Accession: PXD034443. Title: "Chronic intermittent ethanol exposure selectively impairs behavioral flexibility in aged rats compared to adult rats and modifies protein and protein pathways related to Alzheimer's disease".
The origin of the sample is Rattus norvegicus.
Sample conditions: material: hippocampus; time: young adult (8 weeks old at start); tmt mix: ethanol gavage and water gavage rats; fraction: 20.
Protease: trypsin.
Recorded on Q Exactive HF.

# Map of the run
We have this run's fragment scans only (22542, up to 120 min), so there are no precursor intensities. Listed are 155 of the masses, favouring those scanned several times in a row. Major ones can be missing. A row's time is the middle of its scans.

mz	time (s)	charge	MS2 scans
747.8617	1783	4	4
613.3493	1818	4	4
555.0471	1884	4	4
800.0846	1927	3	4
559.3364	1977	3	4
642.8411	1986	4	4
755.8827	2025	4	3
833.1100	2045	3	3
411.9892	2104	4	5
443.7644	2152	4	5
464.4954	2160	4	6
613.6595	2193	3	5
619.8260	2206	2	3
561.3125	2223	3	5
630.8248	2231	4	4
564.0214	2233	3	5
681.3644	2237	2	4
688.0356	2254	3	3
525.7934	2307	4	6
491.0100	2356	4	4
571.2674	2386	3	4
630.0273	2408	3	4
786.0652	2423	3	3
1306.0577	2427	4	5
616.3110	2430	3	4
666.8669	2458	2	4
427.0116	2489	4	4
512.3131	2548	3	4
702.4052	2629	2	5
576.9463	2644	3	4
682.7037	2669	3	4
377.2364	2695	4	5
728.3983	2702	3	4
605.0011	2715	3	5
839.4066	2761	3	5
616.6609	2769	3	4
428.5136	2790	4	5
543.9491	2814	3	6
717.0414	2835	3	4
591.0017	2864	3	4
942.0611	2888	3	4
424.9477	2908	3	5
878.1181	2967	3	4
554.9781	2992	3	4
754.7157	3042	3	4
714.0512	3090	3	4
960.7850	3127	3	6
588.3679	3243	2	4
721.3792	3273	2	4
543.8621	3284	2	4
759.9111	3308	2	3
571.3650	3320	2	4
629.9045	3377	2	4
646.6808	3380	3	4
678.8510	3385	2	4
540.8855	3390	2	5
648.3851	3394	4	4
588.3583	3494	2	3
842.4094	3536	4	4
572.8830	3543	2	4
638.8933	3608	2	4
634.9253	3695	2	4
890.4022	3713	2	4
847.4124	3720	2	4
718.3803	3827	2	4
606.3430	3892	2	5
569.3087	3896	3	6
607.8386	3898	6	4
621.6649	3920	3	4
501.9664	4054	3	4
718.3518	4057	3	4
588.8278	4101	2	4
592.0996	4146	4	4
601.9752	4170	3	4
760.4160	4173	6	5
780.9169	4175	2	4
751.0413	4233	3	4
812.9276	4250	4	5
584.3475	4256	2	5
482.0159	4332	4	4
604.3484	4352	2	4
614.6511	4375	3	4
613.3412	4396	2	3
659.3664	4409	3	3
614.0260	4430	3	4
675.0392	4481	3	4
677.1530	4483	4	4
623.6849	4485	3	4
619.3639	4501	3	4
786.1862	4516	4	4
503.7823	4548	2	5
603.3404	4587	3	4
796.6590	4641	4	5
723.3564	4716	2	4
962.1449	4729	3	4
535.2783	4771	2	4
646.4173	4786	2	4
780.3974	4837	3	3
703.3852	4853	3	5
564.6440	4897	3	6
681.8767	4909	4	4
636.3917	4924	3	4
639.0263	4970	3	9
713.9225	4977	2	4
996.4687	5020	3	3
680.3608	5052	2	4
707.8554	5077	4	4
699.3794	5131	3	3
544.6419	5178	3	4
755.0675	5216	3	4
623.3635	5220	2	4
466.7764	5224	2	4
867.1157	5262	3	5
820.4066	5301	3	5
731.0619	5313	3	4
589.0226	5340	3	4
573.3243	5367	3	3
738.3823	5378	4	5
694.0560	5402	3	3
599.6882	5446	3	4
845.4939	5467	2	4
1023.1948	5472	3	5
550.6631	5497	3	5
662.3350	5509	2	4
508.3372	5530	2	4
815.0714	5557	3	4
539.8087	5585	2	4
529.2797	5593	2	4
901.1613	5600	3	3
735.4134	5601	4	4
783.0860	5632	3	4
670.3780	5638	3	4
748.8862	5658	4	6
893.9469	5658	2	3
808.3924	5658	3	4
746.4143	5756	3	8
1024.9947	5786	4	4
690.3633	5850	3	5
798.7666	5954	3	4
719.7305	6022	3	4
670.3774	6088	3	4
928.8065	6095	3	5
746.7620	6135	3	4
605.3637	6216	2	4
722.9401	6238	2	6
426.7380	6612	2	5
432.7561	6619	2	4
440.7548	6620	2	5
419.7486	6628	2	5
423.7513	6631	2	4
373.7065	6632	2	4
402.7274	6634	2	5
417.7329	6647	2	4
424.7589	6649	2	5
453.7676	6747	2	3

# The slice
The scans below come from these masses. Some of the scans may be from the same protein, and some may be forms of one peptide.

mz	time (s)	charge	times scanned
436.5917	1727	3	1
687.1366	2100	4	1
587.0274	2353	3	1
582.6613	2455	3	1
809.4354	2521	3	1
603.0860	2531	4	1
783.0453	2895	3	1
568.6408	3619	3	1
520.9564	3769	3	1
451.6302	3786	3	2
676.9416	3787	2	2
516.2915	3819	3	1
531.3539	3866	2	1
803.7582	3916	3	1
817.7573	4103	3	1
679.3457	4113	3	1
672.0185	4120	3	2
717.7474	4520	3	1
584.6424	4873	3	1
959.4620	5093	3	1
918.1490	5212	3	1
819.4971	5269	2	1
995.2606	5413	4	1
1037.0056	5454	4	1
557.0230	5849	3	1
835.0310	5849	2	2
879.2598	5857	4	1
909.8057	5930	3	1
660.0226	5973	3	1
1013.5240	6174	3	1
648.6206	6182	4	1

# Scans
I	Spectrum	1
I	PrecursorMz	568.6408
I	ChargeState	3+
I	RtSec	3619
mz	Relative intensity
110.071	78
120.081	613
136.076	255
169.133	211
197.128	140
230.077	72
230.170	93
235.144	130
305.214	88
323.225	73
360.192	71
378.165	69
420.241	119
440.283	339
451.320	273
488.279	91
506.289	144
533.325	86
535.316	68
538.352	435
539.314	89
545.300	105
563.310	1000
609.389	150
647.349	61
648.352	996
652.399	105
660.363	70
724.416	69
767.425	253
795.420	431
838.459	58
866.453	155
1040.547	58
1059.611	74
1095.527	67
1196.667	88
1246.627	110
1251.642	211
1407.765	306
Match: [TMTpro]-DLDFANDASK[TMTpro] (high)
From: Inositol 1,4,5-trisphosphate-gated calcium channel ITPR1 (Itpr1, P29994)
Explained peaks:
ion	m/z
b3	648.352
immonium F	120.081
y2	538.352
b4	795.420
y1	451.320
a4	767.425
b5	866.453
y3	609.389
b1	420.241
cleaved tag	305.214
b2	533.325
internal ND	230.077
y4	724.416
b7	1095.527
y5	838.459

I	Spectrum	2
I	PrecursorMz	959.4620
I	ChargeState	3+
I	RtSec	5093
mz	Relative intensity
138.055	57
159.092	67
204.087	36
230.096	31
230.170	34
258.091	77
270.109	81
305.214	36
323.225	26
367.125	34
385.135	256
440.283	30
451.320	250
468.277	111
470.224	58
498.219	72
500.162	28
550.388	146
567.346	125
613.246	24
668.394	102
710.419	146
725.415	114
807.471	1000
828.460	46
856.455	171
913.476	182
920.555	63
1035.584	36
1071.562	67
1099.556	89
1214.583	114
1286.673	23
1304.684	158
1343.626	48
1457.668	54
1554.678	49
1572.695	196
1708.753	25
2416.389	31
Match: [TMTpro]-YVTGMGWDENDPGDDLPC[Carbamidomethyl]VK[TMTpro] (high)
From: Transmembrane protein 132B (Tmem132b, A0A0G2K3D9)
Explained peaks:
ion	m/z
y4	807.471
internal DPGD	385.135
y1	451.320
b11	1572.695
b6	913.476
b5	856.455
y9	1304.684
y2	550.388
y3	710.419
b2	567.346
b8	1214.583
b4	725.415
b1	468.277
b3	668.394
b7	1099.556
internal DPG	270.109
internal PC[Carbamidomethyl]	258.091
internal PGDDL	498.219
a7	1071.562
immonium W	159.092
y5	920.555
b10	1457.668
b11-H2O	1554.678
b9	1343.626
a5	828.460
y6	1035.584
cleaved tag	305.214
internal PC[Carbamidomethyl]-CO	230.096
a1	440.283
b13-H2O	1708.753
y9-H2O	1286.673

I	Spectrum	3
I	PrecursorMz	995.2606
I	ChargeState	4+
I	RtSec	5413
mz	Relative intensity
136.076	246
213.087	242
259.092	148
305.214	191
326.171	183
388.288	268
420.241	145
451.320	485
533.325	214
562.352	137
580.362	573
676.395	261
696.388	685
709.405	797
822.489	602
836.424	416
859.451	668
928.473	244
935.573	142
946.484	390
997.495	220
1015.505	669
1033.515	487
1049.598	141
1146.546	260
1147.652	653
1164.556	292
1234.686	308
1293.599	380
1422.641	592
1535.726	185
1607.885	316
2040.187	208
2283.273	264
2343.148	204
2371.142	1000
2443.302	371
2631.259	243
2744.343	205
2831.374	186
Match: [TMTpro]-DIYYSSMEEIC[Carbamidomethyl]GGEK[TMTpro]PYLSPDILEEK[TMTpro] (high)
From: Atlastin-3 (Atl3, Q0ZHH6)
Explained peaks:
ion	m/z
b15	2371.142
y3	709.405
b3	696.388
b6-H2O	1015.505
b4	859.451
y7	1147.652
y4	822.489
b9	1422.641
y2	580.362
b6	1033.515
y1	451.320
b5	946.484
b8	1293.599
y16	2443.302
y11	1607.885
y8	1234.686
b7	1164.556
y15	2283.273
internal GGEK[TMTpro]	676.395
b7-H2O	1146.546
immonium Y	136.076
b5-H2O	928.473
b17	2631.259
internal PD	213.087
b2	533.325
y12	2040.187
b18	2744.343
a15	2343.148
cleaved tag	305.214
b19	2831.374
b10	1535.726
internal PDI	326.171
internal EE	259.092
b1	420.241
y5	935.573
y2-H2O	562.352

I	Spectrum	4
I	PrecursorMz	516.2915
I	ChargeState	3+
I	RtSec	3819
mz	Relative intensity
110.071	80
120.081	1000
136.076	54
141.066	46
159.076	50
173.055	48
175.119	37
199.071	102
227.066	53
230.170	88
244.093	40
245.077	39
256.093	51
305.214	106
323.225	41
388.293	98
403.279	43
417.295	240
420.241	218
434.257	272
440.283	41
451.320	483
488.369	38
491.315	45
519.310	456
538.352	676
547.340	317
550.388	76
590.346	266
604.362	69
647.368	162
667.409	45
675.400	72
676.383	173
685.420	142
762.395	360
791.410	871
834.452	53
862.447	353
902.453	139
Match: [TMTpro]-ELEDAFSK[TMTpro] (high)
From: E3 ubiquitin-protein ligase RNF146 (Rnf146, Q5XIK5)
Explained peaks:
ion	m/z
immonium F	120.081
b4	791.410
y2	538.352
y1	451.320
b5	862.447
b2	547.340
b1	434.257
b3	676.383
y3	685.420
cleaved tag	305.214
a5	834.452
internal ED-H2O	227.066
y3-H2O	667.409
internal ED	245.077

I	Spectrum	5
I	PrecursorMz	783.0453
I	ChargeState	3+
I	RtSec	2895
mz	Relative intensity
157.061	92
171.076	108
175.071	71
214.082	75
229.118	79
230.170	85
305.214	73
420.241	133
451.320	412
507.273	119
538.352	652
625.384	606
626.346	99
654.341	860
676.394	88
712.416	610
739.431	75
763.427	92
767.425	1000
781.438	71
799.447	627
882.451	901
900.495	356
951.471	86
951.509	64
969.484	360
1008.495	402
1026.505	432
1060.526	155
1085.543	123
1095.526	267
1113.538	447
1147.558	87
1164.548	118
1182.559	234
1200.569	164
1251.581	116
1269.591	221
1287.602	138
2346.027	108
Match: [TMTpro]-DSFIDSGSSSC[Carbamidomethyl]TSSSSK[TMTpro] (high)
From: Ataxin 2 (Atxn2, A0A8I5ZRB2)
Explained peaks:
ion	m/z
b4	767.425
b5	882.451
b3	654.341
y2	538.352
y5	799.447
y4	712.416
y3	625.384
b8	1113.538
b7	1026.505
y1	451.320
b7-H2O	1008.495
b6	969.484
y6	900.495
b8-H2O	1095.526
b9-H2O	1182.559
b10-H2O	1269.591
b9	1200.569
y7	1060.526
b10	1287.602
b1	420.241
a8	1085.543
b2	507.273
a3	626.346
internal SS-H2O	157.061
y8	1147.558
b6-H2O	951.471
internal ID	229.118
a4	739.431
cleaved tag	305.214
internal SS	175.071
y5-H2O	781.438

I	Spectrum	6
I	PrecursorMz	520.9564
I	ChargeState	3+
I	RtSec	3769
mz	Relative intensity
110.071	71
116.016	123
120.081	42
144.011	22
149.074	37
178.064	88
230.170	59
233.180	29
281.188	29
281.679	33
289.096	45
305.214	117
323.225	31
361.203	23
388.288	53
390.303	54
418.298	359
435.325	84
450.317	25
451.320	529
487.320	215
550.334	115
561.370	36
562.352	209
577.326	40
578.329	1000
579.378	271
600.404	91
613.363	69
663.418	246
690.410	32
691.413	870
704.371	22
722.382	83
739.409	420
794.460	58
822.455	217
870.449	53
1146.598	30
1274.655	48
Match: [TMTpro]-LC[Carbamidomethyl]LMC[Carbamidomethyl]QK[TMTpro] (high)
From: Ring finger protein 214 (Rnf214, D4A3V4)
Explained peaks:
ion	m/z
b2	578.329
b3	691.413
y1	451.320
y3	739.409
b1	418.298
y2	579.378
a3	663.418
b4	822.455
y2-NH3	562.352
cleaved tag	305.214
a2	550.334
y3-NH3	722.382
a4	794.460
a1	390.303
y4	870.449
internal C[Carbamidomethyl]Q	289.096
y2-H2O	561.370
y2-NH3++	281.679

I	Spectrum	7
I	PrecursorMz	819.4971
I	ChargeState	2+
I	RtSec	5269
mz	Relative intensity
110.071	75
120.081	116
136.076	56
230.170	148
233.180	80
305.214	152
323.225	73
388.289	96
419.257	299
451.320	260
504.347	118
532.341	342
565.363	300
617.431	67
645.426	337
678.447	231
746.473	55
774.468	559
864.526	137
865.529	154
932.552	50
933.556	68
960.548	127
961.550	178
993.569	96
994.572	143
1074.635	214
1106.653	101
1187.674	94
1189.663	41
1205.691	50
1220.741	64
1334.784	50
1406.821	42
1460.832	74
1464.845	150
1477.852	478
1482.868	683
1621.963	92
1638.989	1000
Match: [TMTpro]-NLIEWLNK[TMTpro] (high)
From: Carboxymethylenebutenolidase homolog (Cmbl, Q7TP52)
Explained peaks:
ion	m/z
b4	774.468
b2	532.341
b3	645.426
y2	565.363
b1	419.257
y1	451.320
y3	678.447
cleaved tag	305.214
y4	864.526
b5	960.548
a2	504.347
y6	1106.653
y5	993.569
b7	1187.674
a3	617.431
a4	746.473
a5	932.552

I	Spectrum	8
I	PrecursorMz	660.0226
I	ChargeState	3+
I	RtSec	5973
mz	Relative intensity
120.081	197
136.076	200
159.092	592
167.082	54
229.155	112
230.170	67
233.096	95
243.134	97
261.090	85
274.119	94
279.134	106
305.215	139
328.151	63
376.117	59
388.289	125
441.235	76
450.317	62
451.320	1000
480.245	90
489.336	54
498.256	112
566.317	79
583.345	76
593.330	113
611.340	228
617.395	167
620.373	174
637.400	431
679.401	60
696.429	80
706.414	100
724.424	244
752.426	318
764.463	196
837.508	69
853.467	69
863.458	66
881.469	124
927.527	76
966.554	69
Match: IGPTELLIEMEDWK[TMTpro] (high)
From: Fibrinogen beta chain (Fgb, P14480)
Explained peaks:
ion	m/z
y1	451.320
immonium W	159.092
y2	637.400
y3	752.426
b7	724.424
b6	611.340
y2-NH3	620.373
cleaved tag	305.215
y4	881.469
b6-H2O	593.330
b5	498.256
b7-H2O	706.414
internal EL	243.134
internal EM-CO	233.096
b5-H2O	480.245
internal EM	261.090
a7	696.429
a6	583.345
y4++	441.235
b8	837.508
b9	966.554
y4-H2O	863.458
internal PTE	328.151
internal MED	376.117

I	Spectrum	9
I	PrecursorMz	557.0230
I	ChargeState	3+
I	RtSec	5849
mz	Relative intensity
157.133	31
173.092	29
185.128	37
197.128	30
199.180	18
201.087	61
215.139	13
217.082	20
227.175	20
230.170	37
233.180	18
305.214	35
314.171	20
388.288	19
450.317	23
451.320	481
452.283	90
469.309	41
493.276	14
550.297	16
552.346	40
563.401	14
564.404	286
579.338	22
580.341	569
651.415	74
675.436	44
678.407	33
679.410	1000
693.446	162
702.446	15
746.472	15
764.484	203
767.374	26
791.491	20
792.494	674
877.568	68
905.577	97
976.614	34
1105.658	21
Match: [TMTpro]-FQVLLAELK[TMTpro] (high)
From: COMM domain containing 4 (Commd4, A0A8I5ZSV2)
Explained peaks:
ion	m/z
b3	679.410
b4	792.494
b2	580.341
y1	451.320
y2	564.404
y4	764.484
y3	693.446
b5	905.577
b1	452.283
a3	651.415
y5	877.568
internal AE	201.087
y3-H2O	675.436
a2	552.346
internal LA	185.128
cleaved tag	305.214
b6	976.614
internal LA-CO	157.133
internal AE-CO	173.092
b7	1105.658
internal LAE	314.171
internal LL	227.175
internal LL-CO	199.180
y4-H2O	746.472

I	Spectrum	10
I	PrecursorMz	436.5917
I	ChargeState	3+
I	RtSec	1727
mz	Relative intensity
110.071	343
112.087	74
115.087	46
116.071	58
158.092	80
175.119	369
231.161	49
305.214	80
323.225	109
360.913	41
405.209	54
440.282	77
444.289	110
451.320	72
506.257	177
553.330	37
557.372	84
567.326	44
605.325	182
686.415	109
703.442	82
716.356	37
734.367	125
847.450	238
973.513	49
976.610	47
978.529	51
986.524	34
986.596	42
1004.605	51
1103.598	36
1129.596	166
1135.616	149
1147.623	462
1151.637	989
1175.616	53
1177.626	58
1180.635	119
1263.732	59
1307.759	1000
Match: [TMTpro]-RLEVTTER (high)
From: Tenascin-R (Tnr, Q05546)
Explained peaks:
ion	m/z
prec	1307.759
y1	175.119
y7	847.450
y5	605.325
y4	506.257
y6	734.367
b3-NH3	686.415
b2-NH3	557.372
b3	703.442
cleaved tag	305.214
y1-NH3	158.092
immonium R-NH3	112.087
y3	405.209
b6	1004.605
b1++	231.161
a6	976.610
b7++	567.326
b6-H2O	986.596
y6-H2O	716.356

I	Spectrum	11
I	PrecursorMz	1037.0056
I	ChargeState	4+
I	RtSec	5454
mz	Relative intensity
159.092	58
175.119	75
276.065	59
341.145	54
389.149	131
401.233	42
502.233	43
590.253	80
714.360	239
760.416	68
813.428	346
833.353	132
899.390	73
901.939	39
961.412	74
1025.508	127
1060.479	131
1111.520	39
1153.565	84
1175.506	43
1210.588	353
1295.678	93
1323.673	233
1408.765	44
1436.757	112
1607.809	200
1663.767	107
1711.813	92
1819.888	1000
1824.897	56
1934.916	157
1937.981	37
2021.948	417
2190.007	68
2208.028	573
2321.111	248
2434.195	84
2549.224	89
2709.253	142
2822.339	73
Match: IMRPTDVPDQGLLC[Carbamidomethyl]DLLWSDPDK[TMTpro]DVQGWGENDR (high)
From: Serine/threonine-protein phosphatase PP1-alpha catalytic subunit (Ppp1ca, P62138)
Explained peaks:
ion	m/z
y13	1819.888
y16	2208.028
y15	2021.948
b11	1210.588
b7	813.428
y17	2321.111
b6	714.360
b12	1323.673
y11	1607.809
y14	1934.916
y20	2709.253
y7	833.353
y9	1060.479
internal LC[Carbamidomethyl]D	389.149
b9	1025.508
b13	1436.757
a12	1295.678
b15	1711.813
y19	2549.224
b10	1153.565
y18	2434.195
y5	590.253
y1	175.119
y8	961.412
y21	2822.339
y16-H2O	2190.007
internal DPDK[TMTpro]	760.416
internal C[Carbamidomethyl]D	276.065
immonium W	159.092
b16	1824.897
internal PDQ	341.145
a13	1408.765
y10	1175.506
internal LLC[Carbamidomethyl]D	502.233
b3	401.233
y13-NH3++	901.939
b17	1937.981

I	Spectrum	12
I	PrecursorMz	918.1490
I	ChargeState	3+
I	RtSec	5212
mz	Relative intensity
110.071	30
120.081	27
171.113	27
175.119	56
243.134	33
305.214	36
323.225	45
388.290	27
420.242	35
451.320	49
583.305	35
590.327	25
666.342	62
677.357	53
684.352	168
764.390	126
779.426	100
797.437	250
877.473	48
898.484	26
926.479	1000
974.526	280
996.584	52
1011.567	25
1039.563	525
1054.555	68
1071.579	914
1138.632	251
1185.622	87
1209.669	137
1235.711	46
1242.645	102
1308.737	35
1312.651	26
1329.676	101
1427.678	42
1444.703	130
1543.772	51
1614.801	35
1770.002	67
Match: [TMTpro]-DYTIEIVAVDSGNPPLSSTNSLR (high)
From: Protocadherin 1 (Pcdh1, A0A8I5XVV3)
Explained peaks:
ion	m/z
b5	926.479
y10	1071.579
b6	1039.563
y9	974.526
b7	1138.632
b4	797.437
b3	684.352
b8	1209.669
y14	1444.703
y7	764.390
y12	1242.645
y13	1329.676
b4-H2O	779.426
y11	1185.622
y10-NH3	1054.555
b3-H2O	666.342
y1	175.119
y6	677.357
y15	1543.772
y8	877.473
y14-NH3	1427.678
cleaved tag	305.214
b1	420.242
y16	1614.801
b2	583.305
b9	1308.737
internal IE	243.134
internal VA	171.113
a5	898.484
y13-NH3	1312.651
y5	590.327
a6	1011.567

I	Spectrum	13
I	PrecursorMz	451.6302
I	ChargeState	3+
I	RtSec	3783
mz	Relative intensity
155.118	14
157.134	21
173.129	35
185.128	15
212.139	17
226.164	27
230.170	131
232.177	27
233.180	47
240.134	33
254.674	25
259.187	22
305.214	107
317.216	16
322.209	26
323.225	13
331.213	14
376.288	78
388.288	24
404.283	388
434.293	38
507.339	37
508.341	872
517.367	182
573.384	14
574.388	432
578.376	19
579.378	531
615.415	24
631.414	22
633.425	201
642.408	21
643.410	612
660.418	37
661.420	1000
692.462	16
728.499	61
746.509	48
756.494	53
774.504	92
Match: [TMTpro]-VLGSIAGK[TMTpro] (high)
From: Inositol 1,4,5-trisphosphate-gated calcium channel ITPR1 (Itpr1, P29994)
Explained peaks:
ion	m/z
b4	661.420
y2	508.341
b4-H2O	643.410
y3	579.378
b3	574.388
b1	404.283
a4	633.425
b2	517.367
cleaved tag	305.214
b5	774.504
a1	376.288
b5-H2O	756.494
a5	746.509
y1-NH3	434.293
y1++	226.164
y2++	254.674
internal IA-CO	157.134
y4	692.462
internal IA	185.128

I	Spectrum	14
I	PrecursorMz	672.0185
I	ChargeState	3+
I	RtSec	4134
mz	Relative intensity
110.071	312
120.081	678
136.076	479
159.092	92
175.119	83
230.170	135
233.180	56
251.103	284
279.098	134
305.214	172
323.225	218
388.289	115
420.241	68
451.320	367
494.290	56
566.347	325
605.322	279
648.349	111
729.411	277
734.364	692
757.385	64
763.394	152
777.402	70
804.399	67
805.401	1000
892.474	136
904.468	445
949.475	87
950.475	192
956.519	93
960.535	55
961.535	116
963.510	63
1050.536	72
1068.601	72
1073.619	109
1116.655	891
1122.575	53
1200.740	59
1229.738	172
Match: [TMTpro]-DGQEAVFAYYDK[TMTpro] (high)
From: Tenascin-R (Tnr, Q05546)
Explained peaks:
ion	m/z
b5	805.401
b4	734.364
immonium F	120.081
immonium Y	136.076
b6	904.468
y1	451.320
y2	566.347
internal YD-CO	251.103
b3	605.322
y3	729.411
cleaved tag	305.214
y4	892.474
internal YD	279.098
a5	777.402
b1	420.241
y5	963.510
b8	1122.575

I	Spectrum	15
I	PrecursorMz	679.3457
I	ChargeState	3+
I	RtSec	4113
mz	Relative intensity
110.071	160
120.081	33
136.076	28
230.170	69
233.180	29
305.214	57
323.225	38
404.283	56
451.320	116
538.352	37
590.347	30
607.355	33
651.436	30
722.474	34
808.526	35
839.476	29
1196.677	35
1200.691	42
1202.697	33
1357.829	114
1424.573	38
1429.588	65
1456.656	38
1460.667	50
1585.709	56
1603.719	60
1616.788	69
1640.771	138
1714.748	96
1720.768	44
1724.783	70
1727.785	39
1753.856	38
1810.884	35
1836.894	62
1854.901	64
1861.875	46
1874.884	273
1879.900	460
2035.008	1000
Match: no reliable match

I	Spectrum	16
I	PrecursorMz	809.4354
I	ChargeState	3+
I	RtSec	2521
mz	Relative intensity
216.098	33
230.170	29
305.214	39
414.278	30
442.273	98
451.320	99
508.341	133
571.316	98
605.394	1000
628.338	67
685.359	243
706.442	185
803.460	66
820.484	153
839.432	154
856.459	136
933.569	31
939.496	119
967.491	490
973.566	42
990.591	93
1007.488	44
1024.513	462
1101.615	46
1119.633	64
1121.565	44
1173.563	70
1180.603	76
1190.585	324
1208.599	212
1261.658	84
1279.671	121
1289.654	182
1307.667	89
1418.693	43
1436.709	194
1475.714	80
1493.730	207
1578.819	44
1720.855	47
Match: [TMTpro]-HEGGPGQGPSVEGLNTPGK[TMTpro] (high)
From: ADP-ribosylation factor GTPase-activating protein 3 (Arfgap3, Q4KLN7)
Explained peaks:
ion	m/z
y3	605.394
b7	967.491
b8	1024.513
b10-H2O	1190.585
b4	685.359
b10	1208.599
b13	1493.730
b12	1436.709
y4	706.442
b11-H2O	1289.654
b6	839.432
y5	820.484
y2	508.341
a11	1279.671
a7	939.496
y1	451.320
b1	442.273
b2	571.316
y7	990.591
b11	1307.667
b13-H2O	1475.714
a10	1180.603
b3	628.338
y5-NH3	803.460
y8	1119.633
b15	1720.855
y8-H2O	1101.615
b8-NH3	1007.488
b9	1121.565
b12-H2O	1418.693
y7-NH3	973.566
cleaved tag	305.214
internal NT	216.098
y6	933.569
a1	414.278

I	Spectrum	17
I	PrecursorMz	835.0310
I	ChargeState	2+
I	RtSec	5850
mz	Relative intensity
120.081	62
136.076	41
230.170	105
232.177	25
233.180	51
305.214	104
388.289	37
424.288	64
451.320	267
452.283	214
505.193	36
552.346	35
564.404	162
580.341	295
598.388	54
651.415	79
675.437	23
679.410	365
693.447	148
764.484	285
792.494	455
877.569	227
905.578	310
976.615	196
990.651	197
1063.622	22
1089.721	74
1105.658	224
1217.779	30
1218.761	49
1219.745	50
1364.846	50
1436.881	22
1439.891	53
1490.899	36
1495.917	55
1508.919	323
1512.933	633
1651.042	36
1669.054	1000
Same neutral mass as scan 9, at another charge and at about the same time. The peaks in common include scan 9's b5, b6, b7, y1, y2, y3, y4 and y5.
Match: [TMTpro]-FQVLLAELK[TMTpro] (high)
From: COMM domain containing 4 (Commd4, A0A8I5ZSV2)
Explained peaks:
ion	m/z
prec	1669.054
b4	792.494
b3	679.410
b5	905.578
b2	580.341
y4	764.484
y1	451.320
y5	877.569
b7	1105.658
b1	452.283
y6	990.651
b6	976.615
y2	564.404
y3	693.447
cleaved tag	305.214
a3	651.415
y7	1089.721
a1	424.288
immonium F	120.081
a2	552.346
y8	1217.779
y3-H2O	675.437

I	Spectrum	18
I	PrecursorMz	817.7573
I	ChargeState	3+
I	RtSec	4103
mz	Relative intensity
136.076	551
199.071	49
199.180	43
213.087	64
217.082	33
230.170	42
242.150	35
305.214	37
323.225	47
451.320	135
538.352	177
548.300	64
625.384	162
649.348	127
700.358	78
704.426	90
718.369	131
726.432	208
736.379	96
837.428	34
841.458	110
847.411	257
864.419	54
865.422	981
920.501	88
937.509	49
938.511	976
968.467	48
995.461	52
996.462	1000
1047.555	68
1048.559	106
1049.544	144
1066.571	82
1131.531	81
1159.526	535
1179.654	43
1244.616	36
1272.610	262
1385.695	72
Match: [TMTpro]-GGETSEMYLIQPDTSSK[TMTpro] (high)
From: Fibrinogen beta chain (Fgb, P14480)
Explained peaks:
ion	m/z
b7	996.462
b6	865.422
y6	938.511
immonium Y	136.076
b8	1159.526
b9	1272.610
b6-H2O	847.411
y4	726.432
y2	538.352
y3	625.384
y7-NH3	1049.544
y1	451.320
b5-H2O	718.369
b4	649.348
y5	841.458
y7-H2O	1048.559
b5	736.379
y6-H2O	920.501
y7	1066.571
a8	1131.531
b10	1385.695
b3	548.300
internal PD	213.087
internal SE-H2O	199.071
a7	968.467
y8	1179.654
cleaved tag	305.214
a9	1244.616
internal IQ	242.150
a6	837.428
internal SE	217.082

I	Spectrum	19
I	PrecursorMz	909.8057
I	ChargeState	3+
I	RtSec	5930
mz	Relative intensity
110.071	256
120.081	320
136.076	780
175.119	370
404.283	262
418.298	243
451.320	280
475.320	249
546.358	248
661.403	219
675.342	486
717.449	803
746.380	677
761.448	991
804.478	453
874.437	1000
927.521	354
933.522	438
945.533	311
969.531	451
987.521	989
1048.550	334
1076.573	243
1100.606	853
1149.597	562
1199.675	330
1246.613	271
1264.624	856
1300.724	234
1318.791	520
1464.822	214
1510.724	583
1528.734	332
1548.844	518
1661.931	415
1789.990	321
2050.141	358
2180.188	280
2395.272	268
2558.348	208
Match: [TMTpro]-LEGLSEN[Deamidated]TDYTVLLQAAQEATR (high)
From: Tenascin-R (Tnr, Q05546)
Explained peaks:
ion	m/z
y8	874.437
y9	987.521
b9	1264.624
y10	1100.606
b4	717.449
immonium Y	136.076
y7	746.380
b11-H2O	1510.724
b8	1149.597
y6	675.342
b5	804.478
b6	933.522
y1	175.119
b7	1048.550
b11	1528.734
y11	1199.675
b9-H2O	1246.613
b1	418.298
y12	1300.724

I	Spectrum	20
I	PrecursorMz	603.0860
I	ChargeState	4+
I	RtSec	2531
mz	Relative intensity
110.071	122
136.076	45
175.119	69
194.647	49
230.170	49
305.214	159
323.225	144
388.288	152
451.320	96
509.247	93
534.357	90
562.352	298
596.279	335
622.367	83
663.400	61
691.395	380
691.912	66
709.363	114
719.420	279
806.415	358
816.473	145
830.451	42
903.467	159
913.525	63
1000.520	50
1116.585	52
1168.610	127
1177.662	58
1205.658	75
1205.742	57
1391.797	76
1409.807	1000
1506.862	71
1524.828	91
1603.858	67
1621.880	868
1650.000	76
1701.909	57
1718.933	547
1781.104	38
Match: K[TMTpro]EEPPSLRPAPPPISGGGYR (low); or [TMTpro]-KEEPPSLRPAPPPISGGGYR (low)
Too few site-determining ions to place the modification firmly.
From: Fibrinogen beta chain (Fgb, P14480)
Explained peaks for the leading candidate:
ion	m/z
b10	1409.807
y16	1621.880
y17	1718.933
b3	691.395
y8	806.415
y6	596.279
b2	562.352
cleaved tag	305.214
y9	903.467
y12	1168.610
y7	709.363
y5	509.247
y15	1524.828
a2	534.357
internal PSLRPA	622.367
b10-H2O	1391.797
b11	1506.862
y1	175.119
y16-H2O	1603.858
a3	663.400
y17-NH3	1701.909
y10	1000.520
immonium Y	136.076

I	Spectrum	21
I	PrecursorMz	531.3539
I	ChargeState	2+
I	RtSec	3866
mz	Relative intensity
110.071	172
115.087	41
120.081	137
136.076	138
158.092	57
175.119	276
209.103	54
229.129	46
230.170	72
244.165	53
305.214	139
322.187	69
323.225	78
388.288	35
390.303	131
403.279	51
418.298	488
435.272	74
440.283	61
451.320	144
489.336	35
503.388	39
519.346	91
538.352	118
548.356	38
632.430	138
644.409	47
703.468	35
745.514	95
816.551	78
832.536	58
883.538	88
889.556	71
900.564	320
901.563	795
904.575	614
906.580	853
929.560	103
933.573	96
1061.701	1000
Match: [TMTpro]-LTILAAR (fairly high)
From: Myosin light chain kinase, smooth muscle (Mylk, D3ZFU9)
Explained peaks:
ion	m/z
prec	1061.701
b1	418.298
y1	175.119
cleaved tag	305.214
b3	632.430
a1	390.303
b4	745.514
b2	519.346
b5	816.551
y1-NH3	158.092
y6	644.409
y2-NH3	229.129

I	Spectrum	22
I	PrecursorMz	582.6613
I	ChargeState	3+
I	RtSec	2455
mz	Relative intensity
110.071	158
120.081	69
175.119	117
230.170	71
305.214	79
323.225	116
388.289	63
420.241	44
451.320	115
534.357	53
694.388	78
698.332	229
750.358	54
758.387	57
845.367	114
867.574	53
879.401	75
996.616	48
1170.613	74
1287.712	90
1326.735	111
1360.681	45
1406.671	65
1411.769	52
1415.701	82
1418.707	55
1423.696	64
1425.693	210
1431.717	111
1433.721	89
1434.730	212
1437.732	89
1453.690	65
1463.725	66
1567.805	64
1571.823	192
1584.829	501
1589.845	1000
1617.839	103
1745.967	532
Match: [TMTpro]-DNSEEFLK[TMTpro]R (fairly high)
From: Ataxin 2 (Atxn2, A0A8I5ZRB2)
Explained peaks:
ion	m/z
prec	1745.967
y1	175.119
y8	1326.735
cleaved tag	305.214
b5	879.401
immonium F	120.081
b4	750.358
y4	867.574
y5	996.616
b1	420.241

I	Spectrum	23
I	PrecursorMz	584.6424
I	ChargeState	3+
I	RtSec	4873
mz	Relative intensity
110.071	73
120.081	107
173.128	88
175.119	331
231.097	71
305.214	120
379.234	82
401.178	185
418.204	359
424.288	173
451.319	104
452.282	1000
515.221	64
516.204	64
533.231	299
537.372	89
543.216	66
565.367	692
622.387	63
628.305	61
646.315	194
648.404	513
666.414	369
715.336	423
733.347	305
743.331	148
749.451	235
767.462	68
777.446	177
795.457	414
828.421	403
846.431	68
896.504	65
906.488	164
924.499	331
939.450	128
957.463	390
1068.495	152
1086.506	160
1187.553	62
Match: [TMTpro]-FLTEELS[Dehydrated]LDQDR (fairly high)
From: D-dopachrome decarboxylase (Ddt, P80254)
Explained peaks:
ion	m/z
b1	452.282
b2	565.367
b3-H2O	648.404
y6	715.336
b4	795.457
y7	828.421
y8	957.463
b3	666.414
y3	418.204
y1	175.119
b5	924.499
y4	533.231
y5	646.315
y3-NH3	401.178
b4-H2O	777.446
a1	424.288
b5-H2O	906.488
y9	1086.506
y9-H2O	1068.495
y8-H2O	939.450
cleaved tag	305.214
immonium F	120.081
a2	537.372
internal TE	231.097
a4	767.462
a5	896.504
y4-H2O	515.221
y4-NH3	516.204
y10	1187.553
y5-H2O	628.305

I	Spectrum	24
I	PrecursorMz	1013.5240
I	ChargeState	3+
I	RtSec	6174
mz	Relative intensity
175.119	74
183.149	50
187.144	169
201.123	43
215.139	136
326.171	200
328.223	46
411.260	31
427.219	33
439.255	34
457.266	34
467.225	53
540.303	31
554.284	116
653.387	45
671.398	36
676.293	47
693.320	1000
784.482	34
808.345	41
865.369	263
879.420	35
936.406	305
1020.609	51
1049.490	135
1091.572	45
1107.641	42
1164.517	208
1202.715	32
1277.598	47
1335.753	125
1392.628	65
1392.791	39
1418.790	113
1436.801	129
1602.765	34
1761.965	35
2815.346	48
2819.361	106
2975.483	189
Match: TLLETLLVHSLDTPLDIDIAGDPEYER (high)
From: Protocadherin 1 (Pcdh1, A0A8I5XVV3)
Explained peaks:
ion	m/z
y5	693.320
y8	936.406
y7	865.369
y10	1164.517
internal PLD	326.171
a2	187.144
b2	215.139
y9	1049.490
b13	1436.801
b12	1335.753
internal PLDID	554.284
b13-H2O	1418.790
y1	175.119
y12	1392.628
y3	467.225
b9	1020.609
y5-NH3	676.293
y11	1277.598
b3	328.223
b6-H2O	653.387
internal SL	201.123
b10	1107.641
y6	808.345
b6	671.398
b16	1761.965
b7	784.482
b4-H2O	439.255
y14	1602.765
b4	457.266
internal LDTP	427.219
b11-H2O	1202.715
b5-H2O	540.303

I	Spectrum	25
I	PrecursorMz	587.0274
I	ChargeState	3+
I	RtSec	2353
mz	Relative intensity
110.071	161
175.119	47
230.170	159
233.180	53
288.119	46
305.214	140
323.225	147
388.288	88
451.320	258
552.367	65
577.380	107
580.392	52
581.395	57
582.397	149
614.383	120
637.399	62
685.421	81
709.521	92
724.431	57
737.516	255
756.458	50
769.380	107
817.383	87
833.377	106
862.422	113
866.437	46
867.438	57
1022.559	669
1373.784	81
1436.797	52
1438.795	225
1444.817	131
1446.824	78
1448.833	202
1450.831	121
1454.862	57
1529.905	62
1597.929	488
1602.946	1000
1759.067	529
Match: [TMTpro]-K[TMTpro]PGGSSWK[TMTpro] (high)
From: Rho GTPase-activating protein 33 (Arhgap33, D4A9G6)
Explained peaks:
ion	m/z
y7	1022.559
prec	1759.067
y1	451.320
b1	737.516
cleaved tag	305.214
a1	709.521
y2	637.399
y3	724.431

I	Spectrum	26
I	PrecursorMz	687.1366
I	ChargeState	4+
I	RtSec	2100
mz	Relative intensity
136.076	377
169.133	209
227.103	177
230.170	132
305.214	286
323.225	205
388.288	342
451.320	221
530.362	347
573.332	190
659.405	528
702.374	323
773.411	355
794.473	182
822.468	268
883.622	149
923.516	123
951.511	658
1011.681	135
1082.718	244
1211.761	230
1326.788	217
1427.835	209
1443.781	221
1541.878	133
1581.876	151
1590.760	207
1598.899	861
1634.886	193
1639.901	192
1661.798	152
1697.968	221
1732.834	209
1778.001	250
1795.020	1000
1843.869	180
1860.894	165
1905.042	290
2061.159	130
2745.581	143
Match: K[TMTpro]PEYEPVGNTDEAQK[TMTpro]K[TMTpro] (medium); or [TMTpro]-KPEYEPVGNTDEAQK[TMTpro]K[TMTpro] (very low)
Too few site-determining ions to place the modification firmly.
From: ADP-ribosylation factor GTPase-activating protein 3 (Arfgap3, Q4KLN7)
Explained peaks for the leading candidate:
ion	m/z
y11	1795.020
y9	1598.899
b5	951.511
b3	659.405
immonium Y	136.076
b2	530.362
cleaved tag	305.214
b4	822.468
y11-NH3	1778.001
y4	1082.718
y5	1211.761
y1	451.320
y10	1697.968
y6	1326.788
y7	1427.835
a4	794.473
internal PE	227.103
y9-NH3	1581.876
y2	883.622
y3	1011.681
y8	1541.878
a5	923.516

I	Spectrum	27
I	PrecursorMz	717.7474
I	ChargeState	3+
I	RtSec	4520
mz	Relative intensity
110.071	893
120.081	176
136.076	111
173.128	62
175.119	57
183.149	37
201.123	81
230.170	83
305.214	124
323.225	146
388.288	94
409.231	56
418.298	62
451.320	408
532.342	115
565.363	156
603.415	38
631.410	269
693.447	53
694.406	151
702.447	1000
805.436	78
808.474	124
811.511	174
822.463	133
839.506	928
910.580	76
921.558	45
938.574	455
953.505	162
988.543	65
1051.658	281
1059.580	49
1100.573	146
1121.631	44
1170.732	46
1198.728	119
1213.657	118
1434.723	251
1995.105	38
Match: [TMTpro]-LNVAHVLFMQENK[TMTpro] (high)
From: Intraflagellar transport protein 70B (Ift70b, B2RYD6) (or a close relative)
Explained peaks:
ion	m/z
b4	702.447
b5	839.506
immonium H	110.071
b6	938.574
y1	451.320
b7	1051.658
b3	631.410
immonium F	120.081
a5	811.511
y5	953.505
y2	565.363
y3	694.406
y6	1100.573
y4	822.463
cleaved tag	305.214
b8	1198.728
y7	1213.657
b2	532.342
y4-NH3	805.436
a6	910.580
b1	418.298
a8	1170.732
a3	603.415

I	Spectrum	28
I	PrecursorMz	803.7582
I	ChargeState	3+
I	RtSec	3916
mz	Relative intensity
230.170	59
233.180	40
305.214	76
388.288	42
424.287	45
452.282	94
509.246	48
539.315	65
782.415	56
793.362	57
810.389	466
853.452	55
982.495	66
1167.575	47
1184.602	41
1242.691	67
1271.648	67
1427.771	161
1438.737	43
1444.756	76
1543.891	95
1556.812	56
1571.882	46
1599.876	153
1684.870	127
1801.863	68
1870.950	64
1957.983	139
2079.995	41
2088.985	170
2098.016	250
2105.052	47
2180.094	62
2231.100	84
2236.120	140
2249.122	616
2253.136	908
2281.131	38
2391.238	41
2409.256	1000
Match: [TMTpro]-FSWGAEGQK[TMTpro]PGFGYGGR (high)
From: Myelin basic protein (Mbp, P02688)
Explained peaks:
ion	m/z
prec	2409.256
y8	810.389
y11	1427.771
b9	1599.876
y16	1957.983
y14	1684.870
b1	452.282
cleaved tag	305.214
y9	1242.691
b6	982.495
b2	539.315
y15	1870.950
y8-NH3	793.362
b4	782.415
y12	1556.812
b5	853.452
y5	509.246
b8	1167.575
a9	1571.882
a1	424.287

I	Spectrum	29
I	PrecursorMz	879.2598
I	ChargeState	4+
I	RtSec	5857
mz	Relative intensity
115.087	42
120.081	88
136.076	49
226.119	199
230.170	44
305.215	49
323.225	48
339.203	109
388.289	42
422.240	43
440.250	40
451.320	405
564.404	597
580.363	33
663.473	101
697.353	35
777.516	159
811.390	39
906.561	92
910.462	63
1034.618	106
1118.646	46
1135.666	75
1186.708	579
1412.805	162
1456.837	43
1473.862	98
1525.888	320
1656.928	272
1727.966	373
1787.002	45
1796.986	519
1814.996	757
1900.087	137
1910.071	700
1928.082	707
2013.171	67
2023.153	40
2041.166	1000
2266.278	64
Match: [TMTpro]-SNFTK[TMTpro]PELMASLLPQLTGAENVLK[TMTpro] (high)
From: NCK associated protein 1 like (Nckap1l, A0ABK0L3V1)
Explained peaks:
ion	m/z
b13	2041.166
b11	1814.996
b12	1928.082
b12-H2O	1910.071
y2	564.404
b5	1186.708
b11-H2O	1796.986
y1	451.320
b10	1727.966
b8	1525.888
b9	1656.928
internal PQ	226.119
b7	1412.805
y4	777.516
a12	1900.087
internal LPQ	339.203
y7	1034.618
y3	663.473
y11	1473.862
y5	906.561
immonium F	120.081
y8	1135.666
a13	2013.171
b15	2266.278
cleaved tag	305.215
y8-NH3	1118.646
a11	1787.002
y11-NH3	1456.837
b13-H2O	2023.153
internal PQLT	440.250

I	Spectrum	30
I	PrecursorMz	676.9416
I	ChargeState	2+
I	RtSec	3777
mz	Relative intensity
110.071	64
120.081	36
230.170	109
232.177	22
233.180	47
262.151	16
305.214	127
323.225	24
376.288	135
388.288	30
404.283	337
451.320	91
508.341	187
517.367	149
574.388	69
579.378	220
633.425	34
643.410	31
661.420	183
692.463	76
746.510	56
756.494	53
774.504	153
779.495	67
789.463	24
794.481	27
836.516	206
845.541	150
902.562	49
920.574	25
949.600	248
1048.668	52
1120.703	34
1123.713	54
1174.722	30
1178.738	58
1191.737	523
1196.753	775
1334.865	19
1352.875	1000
Same neutral mass as scan 13, at another charge and at about the same time. Recurring here: scan 13's b1, b2, b3, b4, b5, y2, y3 and y4.
Match: [TMTpro]-VLGSIAGK[TMTpro] (high)
From: Inositol 1,4,5-trisphosphate-gated calcium channel ITPR1 (Itpr1, P29994)
Explained peaks:
ion	m/z
prec	1352.875
b1	404.283
y7	949.600
y3	579.378
y6	836.516
y2	508.341
b4	661.420
b5	774.504
b6	845.541
b2	517.367
a1	376.288
cleaved tag	305.214
y1	451.320
y4	692.463
b3	574.388
y5	779.495
a5	746.510
b5-H2O	756.494
b7	902.562
a4	633.425
b4-H2O	643.410

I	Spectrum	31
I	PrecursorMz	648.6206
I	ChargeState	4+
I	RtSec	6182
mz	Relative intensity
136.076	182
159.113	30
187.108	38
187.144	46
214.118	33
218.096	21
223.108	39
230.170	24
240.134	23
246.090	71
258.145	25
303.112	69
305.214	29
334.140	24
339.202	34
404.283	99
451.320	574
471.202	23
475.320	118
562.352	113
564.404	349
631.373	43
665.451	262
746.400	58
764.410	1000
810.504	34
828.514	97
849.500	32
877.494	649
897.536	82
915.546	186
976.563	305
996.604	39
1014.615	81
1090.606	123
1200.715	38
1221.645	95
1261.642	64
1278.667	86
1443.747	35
Match: [TMTpro]-VASSDLVNMGISVVSYTLK[TMTpro] (high)
From: Flotillin-1 (Flot1, Q9Z1E1)
Explained peaks:
ion	m/z
b5	764.410
b6	877.494
y1	451.320
y2	564.404
b7	976.563
y3	665.451
y5	915.546
immonium Y	136.076
b8	1090.606
b2	475.320
b3	562.352
b1	404.283
y4	828.514
b9	1221.645
b10	1278.667
y5-H2O	897.536
y6	1014.615
internal NM	246.090
internal NMG	303.112
b10-NH3	1261.642
b5-H2O	746.400
b4-H2O	631.373
y6-H2O	996.604
y8	1200.715
internal SV	187.108
y4-H2O	810.504
internal VN	214.118
a6	849.500
internal SV-CO	159.113
cleaved tag	305.214
internal GIS	258.145
internal GIS-H2O	240.134
internal NM-CO	218.096

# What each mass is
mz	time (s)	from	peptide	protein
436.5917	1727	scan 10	[TMTpro]-RLEVTTER	Tnr
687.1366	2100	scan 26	K[TMTpro]PEYEPVGNTDEAQK[TMTpro]K[TMTpro] (site uncertain)	Arfgap3
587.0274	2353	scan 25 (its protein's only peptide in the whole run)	[TMTpro]-K[TMTpro]PGGSSWK[TMTpro]	Arhgap33 (rests on one peptide)
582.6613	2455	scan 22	[TMTpro]-DNSEEFLK[TMTpro]R	Atxn2
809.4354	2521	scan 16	[TMTpro]-HEGGPGQGPSVEGLNTPGK[TMTpro]	Arfgap3
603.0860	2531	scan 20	K[TMTpro]EEPPSLRPAPPPISGGGYR (site uncertain)	Fgb
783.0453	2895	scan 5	[TMTpro]-DSFIDSGSSSC[Carbamidomethyl]TSSSSK[TMTpro]	Atxn2
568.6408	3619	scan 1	[TMTpro]-DLDFANDASK[TMTpro]	Itpr1
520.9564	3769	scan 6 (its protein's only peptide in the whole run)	[TMTpro]-LC[Carbamidomethyl]LMC[Carbamidomethyl]QK[TMTpro]	Rnf214 (rests on one peptide)
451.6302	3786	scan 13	[TMTpro]-VLGSIAGK[TMTpro]	Itpr1
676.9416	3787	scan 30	[TMTpro]-VLGSIAGK[TMTpro]	Itpr1
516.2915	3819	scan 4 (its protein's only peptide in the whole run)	[TMTpro]-ELEDAFSK[TMTpro]	Rnf146 (rests on one peptide)
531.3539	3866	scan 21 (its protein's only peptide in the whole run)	[TMTpro]-LTILAAR	Mylk (rests on one peptide)
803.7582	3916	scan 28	[TMTpro]-FSWGAEGQK[TMTpro]PGFGYGGR	Mbp
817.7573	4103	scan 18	[TMTpro]-GGETSEMYLIQPDTSSK[TMTpro]	Fgb
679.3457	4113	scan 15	unassigned	-
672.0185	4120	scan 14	[TMTpro]-DGQEAVFAYYDK[TMTpro]	Tnr
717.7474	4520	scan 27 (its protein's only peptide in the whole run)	[TMTpro]-LNVAHVLFMQENK[TMTpro]	Ift70b (or a close relative) (rests on one peptide)
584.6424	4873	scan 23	[TMTpro]-FLTEELS[Dehydrated]LDQDR	Ddt
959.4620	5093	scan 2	[TMTpro]-YVTGMGWDENDPGDDLPC[Carbamidomethyl]VK[TMTpro]	Tmem132b
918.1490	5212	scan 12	[TMTpro]-DYTIEIVAVDSGNPPLSSTNSLR	Pcdh1
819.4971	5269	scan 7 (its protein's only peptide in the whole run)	[TMTpro]-NLIEWLNK[TMTpro]	Cmbl (rests on one peptide)
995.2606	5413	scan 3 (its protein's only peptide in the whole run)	[TMTpro]-DIYYSSMEEIC[Carbamidomethyl]GGEK[TMTpro]PYLSPDILEEK[TMTpro]	Atl3 (rests on one peptide)
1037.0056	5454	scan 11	IMRPTDVPDQGLLC[Carbamidomethyl]DLLWSDPDK[TMTpro]DVQGWGENDR	Ppp1ca
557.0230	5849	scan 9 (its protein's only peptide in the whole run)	[TMTpro]-FQVLLAELK[TMTpro]	Commd4 (rests on one peptide)
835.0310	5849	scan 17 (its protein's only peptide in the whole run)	[TMTpro]-FQVLLAELK[TMTpro]	Commd4 (rests on one peptide)
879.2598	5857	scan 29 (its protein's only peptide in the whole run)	[TMTpro]-SNFTK[TMTpro]PELMASLLPQLTGAENVLK[TMTpro]	Nckap1l (rests on one peptide)
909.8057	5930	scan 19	[TMTpro]-LEGLSEN[Deamidated]TDYTVLLQAAQEATR	Tnr
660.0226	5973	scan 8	IGPTELLIEMEDWK[TMTpro]	Fgb
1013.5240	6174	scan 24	TLLETLLVHSLDTPLDIDIAGDPEYER	Pcdh1
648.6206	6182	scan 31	[TMTpro]-VASSDLVNMGISVVSYTLK[TMTpro]	Flot1

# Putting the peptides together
- Scans 1, 13 and 30: 2 peptides of Inositol 1,4,5-trisphosphate-gated calcium channel ITPR1 (Itpr1, P29994). These scans cover residues 442-459 of its 2750 residues.
- Scans 5 and 22: 2 peptides of Ataxin 2 (Atxn2, A0A8I5ZRB2). These scans cover residues 530-538 and 943-959 of its 1417 residues.
- Scans 8, 18 and 20: 3 peptides of Fibrinogen beta chain (Fgb, P14480). These scans cover residues 41-60, 236-252 and 323-336 of its 479 residues.
- Scans 10, 14 and 19: 3 peptides of Tenascin-R (Tnr, Q05546). These scans cover residues 32-39, 1094-1115 and 1230-1241 of its 1356 residues.
- Scans 12 and 24: 2 peptides of Protocadherin 1 (Pcdh1, A0A8I5XVV3). These scans cover residues 464-486 and 813-839 of its 1231 residues.
- Scans 16 and 26: 2 peptides of ADP-ribosylation factor GTPase-activating protein 3 (Arfgap3, Q4KLN7). These scans cover residues 187-205 and 414-429 of its 525 residues.